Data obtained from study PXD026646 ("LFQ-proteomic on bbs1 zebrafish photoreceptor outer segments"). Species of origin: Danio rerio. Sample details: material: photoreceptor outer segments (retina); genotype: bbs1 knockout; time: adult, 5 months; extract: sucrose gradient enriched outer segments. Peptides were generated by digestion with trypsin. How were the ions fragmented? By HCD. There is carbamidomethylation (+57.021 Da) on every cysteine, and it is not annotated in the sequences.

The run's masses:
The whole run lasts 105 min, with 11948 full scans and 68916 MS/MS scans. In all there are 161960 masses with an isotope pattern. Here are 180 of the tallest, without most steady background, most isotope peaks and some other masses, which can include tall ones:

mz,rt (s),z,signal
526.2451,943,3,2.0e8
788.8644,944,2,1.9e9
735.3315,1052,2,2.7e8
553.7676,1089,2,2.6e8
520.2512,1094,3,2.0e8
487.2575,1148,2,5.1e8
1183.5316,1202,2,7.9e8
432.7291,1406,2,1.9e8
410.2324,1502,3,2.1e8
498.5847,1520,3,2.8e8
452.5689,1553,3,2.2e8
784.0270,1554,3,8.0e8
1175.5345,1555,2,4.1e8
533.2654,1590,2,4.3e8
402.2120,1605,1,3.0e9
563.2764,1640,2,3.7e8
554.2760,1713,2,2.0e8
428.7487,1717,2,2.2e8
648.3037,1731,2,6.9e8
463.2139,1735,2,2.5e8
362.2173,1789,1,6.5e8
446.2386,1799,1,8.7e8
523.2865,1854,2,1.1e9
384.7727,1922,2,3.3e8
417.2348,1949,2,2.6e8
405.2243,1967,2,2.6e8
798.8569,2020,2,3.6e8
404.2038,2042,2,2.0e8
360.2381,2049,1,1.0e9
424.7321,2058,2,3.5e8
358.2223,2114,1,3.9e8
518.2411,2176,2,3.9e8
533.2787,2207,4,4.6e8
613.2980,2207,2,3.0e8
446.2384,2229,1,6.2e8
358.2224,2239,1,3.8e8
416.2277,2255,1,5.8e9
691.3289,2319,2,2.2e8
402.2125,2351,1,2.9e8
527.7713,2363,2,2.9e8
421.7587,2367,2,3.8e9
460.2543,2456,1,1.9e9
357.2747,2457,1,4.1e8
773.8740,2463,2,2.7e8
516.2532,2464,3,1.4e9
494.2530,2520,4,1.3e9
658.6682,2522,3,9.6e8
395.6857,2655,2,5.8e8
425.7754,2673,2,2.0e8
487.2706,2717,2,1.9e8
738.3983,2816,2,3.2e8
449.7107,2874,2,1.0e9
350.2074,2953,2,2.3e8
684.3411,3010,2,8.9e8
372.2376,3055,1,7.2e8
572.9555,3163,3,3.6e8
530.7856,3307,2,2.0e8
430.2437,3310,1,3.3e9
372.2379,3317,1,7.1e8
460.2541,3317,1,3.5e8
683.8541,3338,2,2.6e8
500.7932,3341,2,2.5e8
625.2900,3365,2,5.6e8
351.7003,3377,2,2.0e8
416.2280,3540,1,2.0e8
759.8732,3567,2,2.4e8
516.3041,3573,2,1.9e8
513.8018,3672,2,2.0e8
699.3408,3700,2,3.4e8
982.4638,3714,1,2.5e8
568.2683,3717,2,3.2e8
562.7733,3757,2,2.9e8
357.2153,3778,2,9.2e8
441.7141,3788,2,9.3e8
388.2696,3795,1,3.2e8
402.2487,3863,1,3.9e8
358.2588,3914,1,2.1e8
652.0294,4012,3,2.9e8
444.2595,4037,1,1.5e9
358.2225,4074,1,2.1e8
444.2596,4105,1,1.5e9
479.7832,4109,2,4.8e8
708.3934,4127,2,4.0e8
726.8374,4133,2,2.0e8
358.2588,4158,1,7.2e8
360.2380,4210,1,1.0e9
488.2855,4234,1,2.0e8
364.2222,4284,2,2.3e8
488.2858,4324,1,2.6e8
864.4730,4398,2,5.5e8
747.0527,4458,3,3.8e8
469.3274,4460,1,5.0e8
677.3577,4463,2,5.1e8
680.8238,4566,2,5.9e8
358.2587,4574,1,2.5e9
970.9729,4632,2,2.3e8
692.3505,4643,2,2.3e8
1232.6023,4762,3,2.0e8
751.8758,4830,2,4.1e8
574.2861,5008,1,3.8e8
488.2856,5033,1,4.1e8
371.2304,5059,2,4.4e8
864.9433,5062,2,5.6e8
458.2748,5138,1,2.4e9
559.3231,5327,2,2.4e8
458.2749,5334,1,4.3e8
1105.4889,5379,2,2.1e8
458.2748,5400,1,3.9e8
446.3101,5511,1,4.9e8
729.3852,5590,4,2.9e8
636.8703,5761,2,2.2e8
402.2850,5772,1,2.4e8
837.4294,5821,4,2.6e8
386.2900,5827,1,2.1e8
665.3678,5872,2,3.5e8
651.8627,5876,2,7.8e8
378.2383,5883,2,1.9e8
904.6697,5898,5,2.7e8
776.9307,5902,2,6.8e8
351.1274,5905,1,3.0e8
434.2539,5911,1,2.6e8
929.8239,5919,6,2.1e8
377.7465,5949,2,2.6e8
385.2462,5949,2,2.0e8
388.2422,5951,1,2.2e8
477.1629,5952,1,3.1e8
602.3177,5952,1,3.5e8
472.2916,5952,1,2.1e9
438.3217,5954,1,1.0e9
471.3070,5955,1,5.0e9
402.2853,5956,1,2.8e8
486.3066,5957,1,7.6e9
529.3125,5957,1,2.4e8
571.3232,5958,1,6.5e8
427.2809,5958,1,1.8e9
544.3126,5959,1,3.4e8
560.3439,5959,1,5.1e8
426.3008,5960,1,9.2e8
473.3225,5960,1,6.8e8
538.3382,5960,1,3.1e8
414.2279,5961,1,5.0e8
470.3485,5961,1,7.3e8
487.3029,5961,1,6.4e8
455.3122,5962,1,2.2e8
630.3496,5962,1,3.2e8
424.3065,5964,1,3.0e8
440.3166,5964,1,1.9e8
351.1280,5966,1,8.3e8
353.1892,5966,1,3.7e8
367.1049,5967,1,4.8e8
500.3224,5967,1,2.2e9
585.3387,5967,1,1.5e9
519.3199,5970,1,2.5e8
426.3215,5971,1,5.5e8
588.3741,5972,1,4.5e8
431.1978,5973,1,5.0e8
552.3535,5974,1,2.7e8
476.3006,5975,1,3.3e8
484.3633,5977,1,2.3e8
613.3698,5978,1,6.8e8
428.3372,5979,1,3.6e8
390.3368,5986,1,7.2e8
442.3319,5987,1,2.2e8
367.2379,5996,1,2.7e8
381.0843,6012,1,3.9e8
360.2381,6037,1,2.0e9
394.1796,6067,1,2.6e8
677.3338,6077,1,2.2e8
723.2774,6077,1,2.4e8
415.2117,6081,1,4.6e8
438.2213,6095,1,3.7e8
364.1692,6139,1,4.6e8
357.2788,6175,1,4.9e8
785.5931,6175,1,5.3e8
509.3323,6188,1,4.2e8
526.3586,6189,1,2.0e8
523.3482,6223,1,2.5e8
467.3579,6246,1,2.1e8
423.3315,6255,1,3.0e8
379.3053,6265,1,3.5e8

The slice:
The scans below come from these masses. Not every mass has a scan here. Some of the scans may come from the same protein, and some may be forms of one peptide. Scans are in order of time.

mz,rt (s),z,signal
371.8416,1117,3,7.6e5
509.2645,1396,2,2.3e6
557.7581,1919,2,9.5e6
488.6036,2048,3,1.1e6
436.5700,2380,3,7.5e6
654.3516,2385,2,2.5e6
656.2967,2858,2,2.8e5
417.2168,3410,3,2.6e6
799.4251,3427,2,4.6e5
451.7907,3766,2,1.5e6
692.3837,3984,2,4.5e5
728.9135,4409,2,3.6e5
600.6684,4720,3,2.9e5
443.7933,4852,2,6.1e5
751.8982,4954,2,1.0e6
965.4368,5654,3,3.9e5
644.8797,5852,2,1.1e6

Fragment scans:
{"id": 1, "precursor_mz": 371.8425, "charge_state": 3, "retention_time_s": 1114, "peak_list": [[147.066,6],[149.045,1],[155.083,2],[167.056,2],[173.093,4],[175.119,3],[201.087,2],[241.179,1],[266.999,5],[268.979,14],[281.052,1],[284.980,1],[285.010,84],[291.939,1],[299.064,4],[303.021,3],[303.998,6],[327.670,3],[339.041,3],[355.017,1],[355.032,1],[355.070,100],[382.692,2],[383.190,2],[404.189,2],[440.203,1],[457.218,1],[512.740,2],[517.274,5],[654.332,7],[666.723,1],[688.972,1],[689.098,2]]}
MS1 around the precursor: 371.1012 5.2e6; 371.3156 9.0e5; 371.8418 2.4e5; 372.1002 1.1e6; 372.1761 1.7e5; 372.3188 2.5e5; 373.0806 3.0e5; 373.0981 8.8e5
Identified fragments: 173.093 -> a2 | 175.119 -> y1 | 201.087 -> b2 | 327.670 -> y5²⁺ | 382.692 -> y6-H2O²⁺ | 383.190 -> y6-NH3²⁺ | 404.189 -> y3 | 457.218 -> y7²⁺ | 512.740 -> y8-H2O²⁺ | 517.274 -> y4 | 654.332 -> y5
Putative IDs: {"AEMQHLNDR": "fairly confident, 90%"}
Source protein: Vimentin (vim, Q9YHX5)

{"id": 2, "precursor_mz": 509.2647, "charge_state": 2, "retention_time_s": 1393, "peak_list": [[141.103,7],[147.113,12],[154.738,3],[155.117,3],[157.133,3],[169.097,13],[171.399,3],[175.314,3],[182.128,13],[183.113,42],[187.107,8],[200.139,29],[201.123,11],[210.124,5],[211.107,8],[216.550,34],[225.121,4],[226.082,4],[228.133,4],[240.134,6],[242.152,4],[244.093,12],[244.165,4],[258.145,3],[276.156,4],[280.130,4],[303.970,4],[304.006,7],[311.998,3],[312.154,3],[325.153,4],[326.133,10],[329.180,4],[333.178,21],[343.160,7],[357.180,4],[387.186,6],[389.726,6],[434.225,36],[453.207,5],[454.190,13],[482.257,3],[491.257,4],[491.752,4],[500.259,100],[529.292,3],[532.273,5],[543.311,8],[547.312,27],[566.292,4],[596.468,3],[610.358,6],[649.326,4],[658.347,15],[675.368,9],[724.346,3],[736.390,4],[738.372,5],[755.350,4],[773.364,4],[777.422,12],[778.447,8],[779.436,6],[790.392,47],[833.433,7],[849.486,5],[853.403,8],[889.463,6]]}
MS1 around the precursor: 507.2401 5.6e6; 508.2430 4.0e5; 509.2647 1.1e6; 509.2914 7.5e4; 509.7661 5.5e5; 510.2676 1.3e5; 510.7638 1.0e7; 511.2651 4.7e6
Identified fragments: 147.113 -> y1 | 200.139 -> a2 | 210.124 -> b2-H2O | 211.107 -> b2-NH3 | 228.133 -> b2 | 242.152 -> QL internal | 244.093 -> DQ internal | 258.145 -> y2-H2O | 276.156 -> y2 | 325.153 -> b3-H2O | 326.133 -> b3-NH3 | 329.180 -> y6-H2O²⁺ | 333.178 -> y3 | 343.160 -> b3 | 357.180 -> DQL internal | 387.186 -> y7-NH3²⁺ | 434.225 -> y4 | 453.207 -> b4-H2O | 454.190 -> b4-NH3 | 500.259 -> precursor-H2O²⁺ | 529.292 -> y5-H2O | 547.312 -> y5 | 566.292 -> b5-H2O | 658.347 -> y6-NH3 | 675.368 -> y6 | 773.364 -> y7-NH3 | 790.392 -> y7 | 853.403 -> b8-H2O | 889.463 -> y8
Putative IDs: {"QVDQLTGEK": "confident, 99%"}
Source protein: Vimentin (vim, Q9YHX5)

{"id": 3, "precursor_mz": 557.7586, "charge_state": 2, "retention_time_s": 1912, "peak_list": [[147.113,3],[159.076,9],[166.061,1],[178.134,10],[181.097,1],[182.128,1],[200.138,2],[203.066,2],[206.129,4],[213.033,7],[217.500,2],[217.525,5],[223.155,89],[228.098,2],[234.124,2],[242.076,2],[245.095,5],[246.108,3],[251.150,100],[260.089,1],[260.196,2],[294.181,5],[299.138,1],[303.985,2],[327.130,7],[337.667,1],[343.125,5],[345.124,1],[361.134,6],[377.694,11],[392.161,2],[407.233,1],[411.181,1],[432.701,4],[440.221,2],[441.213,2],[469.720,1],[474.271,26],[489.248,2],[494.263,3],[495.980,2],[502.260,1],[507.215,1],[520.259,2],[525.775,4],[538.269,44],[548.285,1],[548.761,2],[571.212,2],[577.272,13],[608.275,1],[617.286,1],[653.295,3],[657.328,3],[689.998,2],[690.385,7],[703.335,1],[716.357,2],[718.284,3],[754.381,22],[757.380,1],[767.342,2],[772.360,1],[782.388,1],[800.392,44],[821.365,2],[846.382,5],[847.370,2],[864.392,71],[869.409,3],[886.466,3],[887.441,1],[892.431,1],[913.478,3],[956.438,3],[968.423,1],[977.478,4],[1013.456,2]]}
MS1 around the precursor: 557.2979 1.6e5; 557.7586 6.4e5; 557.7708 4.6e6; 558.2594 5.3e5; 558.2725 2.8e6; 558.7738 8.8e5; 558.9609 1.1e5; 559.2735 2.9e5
Identified fragments: 147.113 -> y1 | 159.076 -> b2 | 228.098 -> b3-H2O | 246.108 -> b3 | 260.196 -> y2 | 343.125 -> b4-H2O | 361.134 -> b4 | 377.694 -> y6²⁺ | 407.233 -> y3 | 469.720 -> y8-H2O²⁺ | 494.263 -> y4 | 657.328 -> y5 | 690.385 -> y6-CH4SO | 754.381 -> y6 | 869.409 -> y7 | 956.438 -> y8 | 1013.456 -> y9
Putative IDs: {"TGSDPYSM(ox)LK": "fairly confident, 90%"}
Source protein: Cytochrome c oxidase subunit 5B, mitochondrial (cox5ba, Q6IQU9)

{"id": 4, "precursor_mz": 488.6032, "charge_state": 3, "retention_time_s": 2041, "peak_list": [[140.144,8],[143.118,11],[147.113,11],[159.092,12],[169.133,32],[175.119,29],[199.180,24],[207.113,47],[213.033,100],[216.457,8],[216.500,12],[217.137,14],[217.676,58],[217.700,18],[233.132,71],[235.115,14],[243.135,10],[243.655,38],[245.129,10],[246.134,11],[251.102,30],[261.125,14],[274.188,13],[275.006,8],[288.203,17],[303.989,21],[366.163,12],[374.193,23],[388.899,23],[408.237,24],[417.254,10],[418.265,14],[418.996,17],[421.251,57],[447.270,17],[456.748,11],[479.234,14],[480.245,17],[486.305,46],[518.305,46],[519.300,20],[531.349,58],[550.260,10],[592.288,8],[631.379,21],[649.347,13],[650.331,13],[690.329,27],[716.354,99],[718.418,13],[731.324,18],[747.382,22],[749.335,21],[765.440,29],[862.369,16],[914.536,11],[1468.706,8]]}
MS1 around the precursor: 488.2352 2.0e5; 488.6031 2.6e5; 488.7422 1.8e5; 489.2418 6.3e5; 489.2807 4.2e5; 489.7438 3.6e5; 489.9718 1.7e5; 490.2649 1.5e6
Identified fragments: 175.119 -> y1 | 388.899 -> y10³⁺ | 408.237 -> y7²⁺ | 417.254 -> y3 | 421.251 -> y11³⁺ | 518.305 -> y4 | 550.260 -> b5 | 631.379 -> y5 | 718.418 -> y6 | 914.536 -> y8
Putative IDs: {"SDPHIVPSITNKR": "fairly confident, 90%"}
Source protein: Cytochrome c oxidase subunit 5B, mitochondrial (cox5ba, Q6IQU9)

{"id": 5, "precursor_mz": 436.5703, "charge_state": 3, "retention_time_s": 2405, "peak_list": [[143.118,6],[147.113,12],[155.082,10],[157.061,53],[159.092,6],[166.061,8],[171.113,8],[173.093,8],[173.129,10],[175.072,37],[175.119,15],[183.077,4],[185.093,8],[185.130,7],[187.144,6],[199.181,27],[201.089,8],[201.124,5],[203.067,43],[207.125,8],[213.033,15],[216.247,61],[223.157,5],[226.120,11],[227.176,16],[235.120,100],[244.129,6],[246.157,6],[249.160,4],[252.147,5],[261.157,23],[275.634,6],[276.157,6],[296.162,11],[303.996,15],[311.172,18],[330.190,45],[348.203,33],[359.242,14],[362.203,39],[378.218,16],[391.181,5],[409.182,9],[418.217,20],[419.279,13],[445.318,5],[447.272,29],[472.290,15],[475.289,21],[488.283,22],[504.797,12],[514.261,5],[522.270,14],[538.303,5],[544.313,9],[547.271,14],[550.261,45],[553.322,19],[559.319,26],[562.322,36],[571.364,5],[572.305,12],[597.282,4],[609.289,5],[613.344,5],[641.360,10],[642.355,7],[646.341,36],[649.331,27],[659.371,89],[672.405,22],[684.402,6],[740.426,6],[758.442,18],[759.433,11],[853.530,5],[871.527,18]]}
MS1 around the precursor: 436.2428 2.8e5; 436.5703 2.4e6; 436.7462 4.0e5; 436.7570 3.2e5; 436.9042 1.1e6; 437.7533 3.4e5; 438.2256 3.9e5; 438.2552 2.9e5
Compared with scan 4, this peptide measures about 156.10 Da lighter. Recurring here: scan 4's b5. Moved by the same mass, divided by the ion's charge: scan 4's y3 to 261.157 (y2 here), y4 to 362.203 (y3 here), y5 to 475.289 (y4 here), y6 to 562.322 (y5 here), y7²⁺ to 330.190 (y6²⁺ here).
Identified fragments: 147.113 -> y1 | 173.093 -> y3-NH3²⁺ | 175.072 -> a2 | 203.067 -> b2 | 244.129 -> y2-NH3 | 261.157 -> y2 | 275.634 -> b5²⁺ | 330.190 -> y6²⁺ | 348.203 -> PHI internal | 362.203 -> y3 | 447.272 -> PHIV internal | 475.289 -> y4 | 504.797 -> y9²⁺ | 522.270 -> a5 | 544.313 -> y5-H2O | 550.261 -> b5 | 553.322 -> y10²⁺ | 562.322 -> y5 | 641.360 -> y6-H2O | 642.355 -> y6-NH3 | 649.331 -> b6 | 659.371 -> y6 | 740.426 -> y7-H2O | 758.442 -> y7 | 871.527 -> y8
Putative IDs: {"SDPHIVPSITNK": "confident, 99%"}
Source protein: Cytochrome c oxidase subunit 5B, mitochondrial (cox5ba, Q6IQU9)

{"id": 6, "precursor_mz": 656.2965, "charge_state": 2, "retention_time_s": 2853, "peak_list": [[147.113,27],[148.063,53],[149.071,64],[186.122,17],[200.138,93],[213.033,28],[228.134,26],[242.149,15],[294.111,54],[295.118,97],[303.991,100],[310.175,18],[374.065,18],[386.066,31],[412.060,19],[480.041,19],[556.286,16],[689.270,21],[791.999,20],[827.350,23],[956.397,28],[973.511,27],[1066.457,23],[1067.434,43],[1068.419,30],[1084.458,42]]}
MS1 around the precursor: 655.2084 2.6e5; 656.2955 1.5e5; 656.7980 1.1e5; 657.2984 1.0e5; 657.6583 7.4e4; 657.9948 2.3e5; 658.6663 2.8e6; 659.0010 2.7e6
Identified fragments: 147.113 -> y1 | 200.138 -> a2 | 228.134 -> b2 | 310.175 -> y2 | 827.350 -> y6 | 956.397 -> y7 | 1066.457 -> y8-H2O | 1067.434 -> y8-NH3 | 1084.458 -> y8
Putative IDs: {"NLQESEDWYK": "leaning, 65%", "NIQESEDWYK": "doubtful, 35%"}
The sequence fits with Ile and with Leu.
Source protein: Vimentin (vim, Q9YHX5)

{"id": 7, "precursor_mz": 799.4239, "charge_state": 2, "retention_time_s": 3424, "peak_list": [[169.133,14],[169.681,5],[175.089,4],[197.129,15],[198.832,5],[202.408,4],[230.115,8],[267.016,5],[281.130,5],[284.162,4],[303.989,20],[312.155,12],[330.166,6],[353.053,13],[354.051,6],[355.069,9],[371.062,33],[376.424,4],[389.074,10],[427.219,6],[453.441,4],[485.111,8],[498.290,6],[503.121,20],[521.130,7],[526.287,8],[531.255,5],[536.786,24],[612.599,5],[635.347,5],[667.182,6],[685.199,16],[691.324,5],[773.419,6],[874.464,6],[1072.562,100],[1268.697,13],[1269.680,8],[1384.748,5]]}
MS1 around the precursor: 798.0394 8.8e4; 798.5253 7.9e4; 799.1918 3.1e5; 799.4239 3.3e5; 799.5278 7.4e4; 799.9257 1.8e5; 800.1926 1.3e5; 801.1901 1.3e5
Identified fragments: 197.129 -> b2-H2O | 312.155 -> b3-H2O | 330.166 -> b3 | 427.219 -> b4 | 498.290 -> a5 | 526.287 -> b5 | 536.786 -> y10²⁺ | 773.419 -> y7 | 874.464 -> y8 | 1072.562 -> y10 | 1268.697 -> y12
Putative IDs: {"LTDPVPTTETSIAPR": "fairly confident, 90%"}
Source protein: non-specific serine/threonine protein kinase (aak1a, A0A8M2BFD5)

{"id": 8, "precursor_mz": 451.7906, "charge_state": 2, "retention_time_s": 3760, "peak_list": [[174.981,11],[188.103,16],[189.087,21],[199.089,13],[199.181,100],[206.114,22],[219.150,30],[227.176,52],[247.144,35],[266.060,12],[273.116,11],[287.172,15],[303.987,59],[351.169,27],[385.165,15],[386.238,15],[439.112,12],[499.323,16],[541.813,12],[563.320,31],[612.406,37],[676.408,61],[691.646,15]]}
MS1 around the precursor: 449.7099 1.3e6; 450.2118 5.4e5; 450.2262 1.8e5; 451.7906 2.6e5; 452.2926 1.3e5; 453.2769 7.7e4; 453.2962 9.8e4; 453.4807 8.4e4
Identified fragments: 199.181 -> a2 | 227.176 -> b2 | 287.172 -> y3-CH4SO | 351.169 -> y3 | 386.238 -> y4-CH4SO | 499.323 -> y5-CH4SO | 563.320 -> y5 | 612.406 -> y6-CH4SO | 676.408 -> y6
Putative IDs: {"ILILVM(ox)GK": "tentative, 45%", "LLLIVM(ox)GK": "tentative, 45%"}
The sequence fits with Ile and with Leu.
Source protein: FAS-associated factor 1 (faf1, B0UXY9)

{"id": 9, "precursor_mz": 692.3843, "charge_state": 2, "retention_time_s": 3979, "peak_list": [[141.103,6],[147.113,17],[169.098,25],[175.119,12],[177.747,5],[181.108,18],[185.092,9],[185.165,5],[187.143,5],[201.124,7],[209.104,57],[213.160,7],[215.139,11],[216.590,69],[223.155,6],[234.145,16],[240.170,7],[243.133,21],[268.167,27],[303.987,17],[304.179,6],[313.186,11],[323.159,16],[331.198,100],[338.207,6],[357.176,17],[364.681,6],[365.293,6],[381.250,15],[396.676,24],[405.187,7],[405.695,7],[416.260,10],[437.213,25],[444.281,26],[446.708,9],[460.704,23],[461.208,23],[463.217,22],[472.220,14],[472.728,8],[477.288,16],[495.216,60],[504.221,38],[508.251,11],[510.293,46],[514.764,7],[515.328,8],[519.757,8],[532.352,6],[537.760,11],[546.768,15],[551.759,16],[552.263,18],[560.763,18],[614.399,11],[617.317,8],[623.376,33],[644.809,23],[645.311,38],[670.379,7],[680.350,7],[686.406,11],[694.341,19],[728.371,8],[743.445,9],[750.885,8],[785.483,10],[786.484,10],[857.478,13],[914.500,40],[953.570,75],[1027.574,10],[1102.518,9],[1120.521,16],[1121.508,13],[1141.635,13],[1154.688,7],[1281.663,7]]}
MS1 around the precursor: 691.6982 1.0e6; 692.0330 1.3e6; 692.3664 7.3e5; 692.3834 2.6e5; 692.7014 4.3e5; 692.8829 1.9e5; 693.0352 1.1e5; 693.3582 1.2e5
Identified fragments: 175.119 -> y1 | 215.139 -> a2 | 243.133 -> b2 | 357.176 -> b3 | 416.260 -> y3 | 515.328 -> y4 | 614.399 -> y5 | 743.445 -> y6 | 857.478 -> y7 | 914.500 -> y8 | 1027.574 -> y9 | 1141.635 -> y10
Putative IDs: {"LENLGNEVVQLR": "fairly confident, 90%"}
Source protein: Polymerase delta-interacting protein 2 (poldip2, Q6TGW1)
Looks chimeric with: HAIDAHM(ox)QSIPAVLEIPSK (3+, m/z 691.70): 147.113 -> y1 | 209.104 -> b2 | 234.145 -> y2 | 331.198 -> y3 | 437.213 -> b4 | 444.281 -> y4 | 508.251 -> b5 | 645.311 -> b6 | 686.406 -> y6 | 953.570 -> y9 | 1120.521 -> b10

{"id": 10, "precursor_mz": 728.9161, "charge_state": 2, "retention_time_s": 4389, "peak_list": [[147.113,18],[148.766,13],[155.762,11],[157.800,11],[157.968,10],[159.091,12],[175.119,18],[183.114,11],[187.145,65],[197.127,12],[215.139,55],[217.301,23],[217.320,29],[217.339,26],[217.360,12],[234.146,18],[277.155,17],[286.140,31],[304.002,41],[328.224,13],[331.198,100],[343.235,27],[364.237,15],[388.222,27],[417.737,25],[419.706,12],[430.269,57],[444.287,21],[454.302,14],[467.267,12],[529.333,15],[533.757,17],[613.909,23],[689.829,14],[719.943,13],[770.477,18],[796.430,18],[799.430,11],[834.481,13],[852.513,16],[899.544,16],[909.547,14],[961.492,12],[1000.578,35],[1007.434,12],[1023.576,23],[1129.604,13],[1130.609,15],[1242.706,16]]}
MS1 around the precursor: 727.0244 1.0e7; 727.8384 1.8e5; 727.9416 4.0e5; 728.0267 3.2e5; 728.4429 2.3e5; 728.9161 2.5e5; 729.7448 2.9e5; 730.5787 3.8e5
Identified fragments: 147.113 -> y1 | 187.145 -> a2 | 197.127 -> b2-H2O | 215.139 -> b2 | 234.146 -> y2 | 328.224 -> b3 | 430.269 -> y4 | 529.333 -> y5 | 770.477 -> y7 | 1000.578 -> y9 | 1129.604 -> y10 | 1130.609 -> y10 isotope | 1242.706 -> y11
Putative IDs: {"TILETELQVPVSK": "confident, 99%"}
Source protein: FAS-associated factor 1 (faf1, B0UXY9)

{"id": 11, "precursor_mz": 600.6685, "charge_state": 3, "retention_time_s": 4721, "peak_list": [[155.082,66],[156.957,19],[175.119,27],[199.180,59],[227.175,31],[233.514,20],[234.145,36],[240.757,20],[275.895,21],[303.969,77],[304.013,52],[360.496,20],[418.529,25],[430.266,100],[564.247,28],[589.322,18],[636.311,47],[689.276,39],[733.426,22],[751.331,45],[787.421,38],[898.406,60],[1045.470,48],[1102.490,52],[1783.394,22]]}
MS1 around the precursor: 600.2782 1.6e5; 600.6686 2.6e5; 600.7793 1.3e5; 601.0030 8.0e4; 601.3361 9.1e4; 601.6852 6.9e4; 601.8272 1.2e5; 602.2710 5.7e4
Identified fragments: 199.180 -> a2 | 227.175 -> b2 | 234.145 -> y2 | 430.266 -> y4 | 733.426 -> y7 | 787.421 -> y15²⁺
Putative IDs: {"ILSDVTHSTIFGVPVSK": "fairly confident, 85%"}
Source protein: non-specific serine/threonine protein kinase (aak1a, A0A8M2BFD5)

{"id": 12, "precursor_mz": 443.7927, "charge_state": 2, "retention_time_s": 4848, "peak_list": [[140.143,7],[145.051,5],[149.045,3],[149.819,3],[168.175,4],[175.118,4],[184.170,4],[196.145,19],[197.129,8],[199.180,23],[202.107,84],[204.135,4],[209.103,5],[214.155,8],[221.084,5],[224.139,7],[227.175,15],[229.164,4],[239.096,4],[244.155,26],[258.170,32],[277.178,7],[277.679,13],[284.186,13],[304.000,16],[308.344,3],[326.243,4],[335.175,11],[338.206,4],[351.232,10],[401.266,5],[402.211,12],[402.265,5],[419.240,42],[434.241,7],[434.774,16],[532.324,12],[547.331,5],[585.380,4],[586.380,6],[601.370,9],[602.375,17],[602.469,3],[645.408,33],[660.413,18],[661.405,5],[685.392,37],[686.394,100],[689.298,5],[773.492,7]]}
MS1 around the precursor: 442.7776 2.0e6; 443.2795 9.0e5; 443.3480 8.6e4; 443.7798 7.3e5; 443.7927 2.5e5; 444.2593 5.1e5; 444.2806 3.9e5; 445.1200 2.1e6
Identified fragments: 199.180 -> a2 | 204.135 -> y2 | 227.175 -> b2 | 335.175 -> y3 | 434.241 -> y4 | 547.331 -> y5 | 660.413 -> y6 | 773.492 -> y7
Putative IDs: {"ILILVMGK": "tentative, 45%", "LLLIVMGK": "tentative, 45%"}
The sequence fits with Ile and with Leu.
Source protein: FAS-associated factor 1 (faf1, B0UXY9)

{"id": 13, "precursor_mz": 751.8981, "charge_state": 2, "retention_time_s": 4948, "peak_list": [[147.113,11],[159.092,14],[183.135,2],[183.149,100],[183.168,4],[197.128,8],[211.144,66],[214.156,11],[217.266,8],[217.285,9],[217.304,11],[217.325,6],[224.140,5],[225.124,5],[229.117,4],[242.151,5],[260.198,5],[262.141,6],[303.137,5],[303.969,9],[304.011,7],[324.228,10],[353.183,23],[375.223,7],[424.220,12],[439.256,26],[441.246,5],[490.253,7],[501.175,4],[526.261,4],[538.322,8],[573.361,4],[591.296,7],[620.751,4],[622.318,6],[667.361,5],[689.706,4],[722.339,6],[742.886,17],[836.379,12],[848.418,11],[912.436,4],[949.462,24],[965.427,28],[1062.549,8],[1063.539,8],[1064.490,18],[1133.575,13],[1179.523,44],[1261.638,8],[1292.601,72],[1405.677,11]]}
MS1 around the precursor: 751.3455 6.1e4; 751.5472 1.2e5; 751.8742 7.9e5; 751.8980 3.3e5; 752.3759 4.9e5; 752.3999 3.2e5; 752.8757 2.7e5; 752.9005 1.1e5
Identified fragments: 147.113 -> y1 | 214.156 -> a2 | 224.140 -> b2-H2O | 225.124 -> b2-NH3 | 242.151 -> b2 | 260.198 -> y2 | 353.183 -> b3-NH3 | 424.220 -> b4-NH3 | 441.246 -> b4 | 573.361 -> y5 | 622.318 -> y11-H2O²⁺ | 742.886 -> precursor-H2O²⁺ | 848.418 -> y7 | 912.436 -> b8-H2O | 949.462 -> y8 | 1062.549 -> y9 | 1133.575 -> y10 | 1261.638 -> y11
Putative IDs: {"QLQALTCDLEALK": "confident, 99%"}
Source protein: Vimentin (vim, Q9YHX5)
Looks chimeric with: PIIDVENMTDLDK (2+, m/z 751.87): 211.144 -> b2 | 262.141 -> y2 | 324.228 -> b3 | 375.223 -> y3 | 439.256 -> b4 | 490.253 -> y4 | 538.322 -> b5 | 591.296 -> y5 | 667.361 -> b6 | 722.339 -> y6 | 836.379 -> y7 | 965.427 -> y8 | 1064.490 -> y9 | 1179.523 -> y10 | 1292.601 -> y11

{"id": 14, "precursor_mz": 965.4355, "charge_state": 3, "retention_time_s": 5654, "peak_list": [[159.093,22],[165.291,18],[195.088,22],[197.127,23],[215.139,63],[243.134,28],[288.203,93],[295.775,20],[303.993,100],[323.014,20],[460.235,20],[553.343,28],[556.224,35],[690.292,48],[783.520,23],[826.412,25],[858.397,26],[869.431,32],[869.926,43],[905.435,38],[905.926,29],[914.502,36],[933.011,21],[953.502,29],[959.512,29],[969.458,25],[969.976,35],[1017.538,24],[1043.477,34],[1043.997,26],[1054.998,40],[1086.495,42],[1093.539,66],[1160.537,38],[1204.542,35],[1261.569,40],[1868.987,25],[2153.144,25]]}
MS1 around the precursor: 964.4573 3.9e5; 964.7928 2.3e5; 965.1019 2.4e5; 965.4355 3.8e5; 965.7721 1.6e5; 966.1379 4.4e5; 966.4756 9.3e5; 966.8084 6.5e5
Identified fragments: 215.139 -> a2 | 243.134 -> b2 | 288.203 -> y2 | 556.224 -> b5-H2O | 869.431 -> y15²⁺ | 869.926 -> y15²⁺ isotope | 969.458 -> y17²⁺ | 1086.495 -> y19²⁺
Putative IDs: {"ELEDSFSM(ox)EASGYQDTIGRLEDDIR as its M+2 isotope": "tentative, 45%", "ELEDSFSM(ox)EASGYQ(deam)DTIGRLEDDIR as its M+1 isotope": "doubtful, 10%"}
A deamidated peptide is hard to tell from a heavier isotope of the unmodified one.
Source protein: Vimentin (vim, Q9YHX5), if the peptide is right

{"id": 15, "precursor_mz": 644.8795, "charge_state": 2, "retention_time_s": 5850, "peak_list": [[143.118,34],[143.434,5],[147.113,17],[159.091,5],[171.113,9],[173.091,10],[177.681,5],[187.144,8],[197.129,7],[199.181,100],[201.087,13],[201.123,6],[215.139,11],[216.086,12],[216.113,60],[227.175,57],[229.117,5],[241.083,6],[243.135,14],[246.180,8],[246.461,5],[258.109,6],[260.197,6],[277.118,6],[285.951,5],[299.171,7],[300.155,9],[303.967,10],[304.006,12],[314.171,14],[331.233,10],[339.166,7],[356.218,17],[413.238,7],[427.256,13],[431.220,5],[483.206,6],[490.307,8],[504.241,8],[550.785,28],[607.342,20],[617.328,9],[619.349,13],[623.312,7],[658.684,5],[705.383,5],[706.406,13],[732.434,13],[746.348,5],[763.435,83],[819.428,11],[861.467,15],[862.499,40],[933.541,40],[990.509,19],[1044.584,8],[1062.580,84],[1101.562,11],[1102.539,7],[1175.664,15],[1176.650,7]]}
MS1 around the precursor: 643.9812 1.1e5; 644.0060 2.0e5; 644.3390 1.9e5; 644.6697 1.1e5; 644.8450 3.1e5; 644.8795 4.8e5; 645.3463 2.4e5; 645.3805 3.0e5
Identified fragments: 147.113 -> y1 | 173.091 -> EA-CO internal | 199.181 -> a2 | 201.087 -> EA internal | 215.139 -> LE-CO internal | 227.175 -> b2 | 243.135 -> LE internal | 260.197 -> y2 | 277.118 -> FE internal | 300.155 -> EAV internal | 314.171 -> LEA internal | 331.233 -> y3 | 356.218 -> b3 | 413.238 -> LEAV internal | 427.256 -> b4 | 607.342 -> y5 | 706.406 -> y6 | 763.435 -> y7 | 862.499 -> y8 | 933.541 -> y9 | 1044.584 -> y10-H2O | 1062.580 -> y10 | 1175.664 -> y11
Putative IDs: {"ILEAVGVFEALK": "confident, 99%"}
Source protein: Polymerase delta-interacting protein 2 (poldip2, Q6TGW1)
Looks chimeric with: GLQEEIEMLVK (2+, m/z 644.84): 171.113 -> b2 | 246.180 -> y2 | 299.171 -> b3 | 490.307 -> y4 | 619.349 -> y5 | 732.434 -> y6 | 861.467 -> y7 | 990.509 -> y8

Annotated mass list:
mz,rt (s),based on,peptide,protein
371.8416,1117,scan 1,AEMQHLNDR,vim
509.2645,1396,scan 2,QVDQLTGEK,vim
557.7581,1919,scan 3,TGSDPYSM(ox)LK,cox5ba
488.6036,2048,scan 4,SDPHIVPSITNKR,cox5ba
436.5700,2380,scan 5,SDPHIVPSITNK,cox5ba
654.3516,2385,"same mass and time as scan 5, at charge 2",SDPHIVPSITNK,cox5ba
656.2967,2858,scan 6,NLQESEDWYK (I or L uncertain),vim
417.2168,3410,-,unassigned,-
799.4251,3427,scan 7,LTDPVPTTETSIAPR,aak1a
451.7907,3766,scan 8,ILILVM(ox)GK (I or L uncertain),faf1
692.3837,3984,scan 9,LENLGNEVVQLR,poldip2
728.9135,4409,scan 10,TILETELQVPVSK,faf1
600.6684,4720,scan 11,ILSDVTHSTIFGVPVSK,aak1a
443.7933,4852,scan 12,ILILVMGK (I or L uncertain),faf1
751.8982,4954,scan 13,QLQALTCDLEALK,vim
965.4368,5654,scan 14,ELEDSFSM(ox)EASGYQDTIGRLEDDIR as its M+2 isotope (only a guess),"vim, if the peptide is right"
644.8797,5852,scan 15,ILEAVGVFEALK,poldip2

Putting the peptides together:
- Scans 1, 2, 6 and 13: 4 peptides of Vimentin (vim, Q9YHX5). These scans cover residues 96-104, 151-159, 274-283 and 313-325 of its 455 residues. Scan 14 may belong here too.
- Scans 3, 4 and 5: 3 peptides of Cytochrome c oxidase subunit 5B, mitochondrial (cox5ba, Q6IQU9). These scans cover residues 54-63 and 72-84 of its 126 residues.
- Scans 7 and 11: 2 peptides of non-specific serine/threonine protein kinase (aak1a, A0A8M2BFD5). These scans cover residues 350-364 and 587-603 of its 1052 residues.
- Scans 8, 10 and 12: 2 peptides of FAS-associated factor 1 (faf1, B0UXY9). These scans cover residues 153-165 and 475-482 of its 675 residues.
- Scans 9 and 15: 2 peptides of Polymerase delta-interacting protein 2 (poldip2, Q6TGW1). These scans cover residues 69-80 and 277-288 of its 376 residues.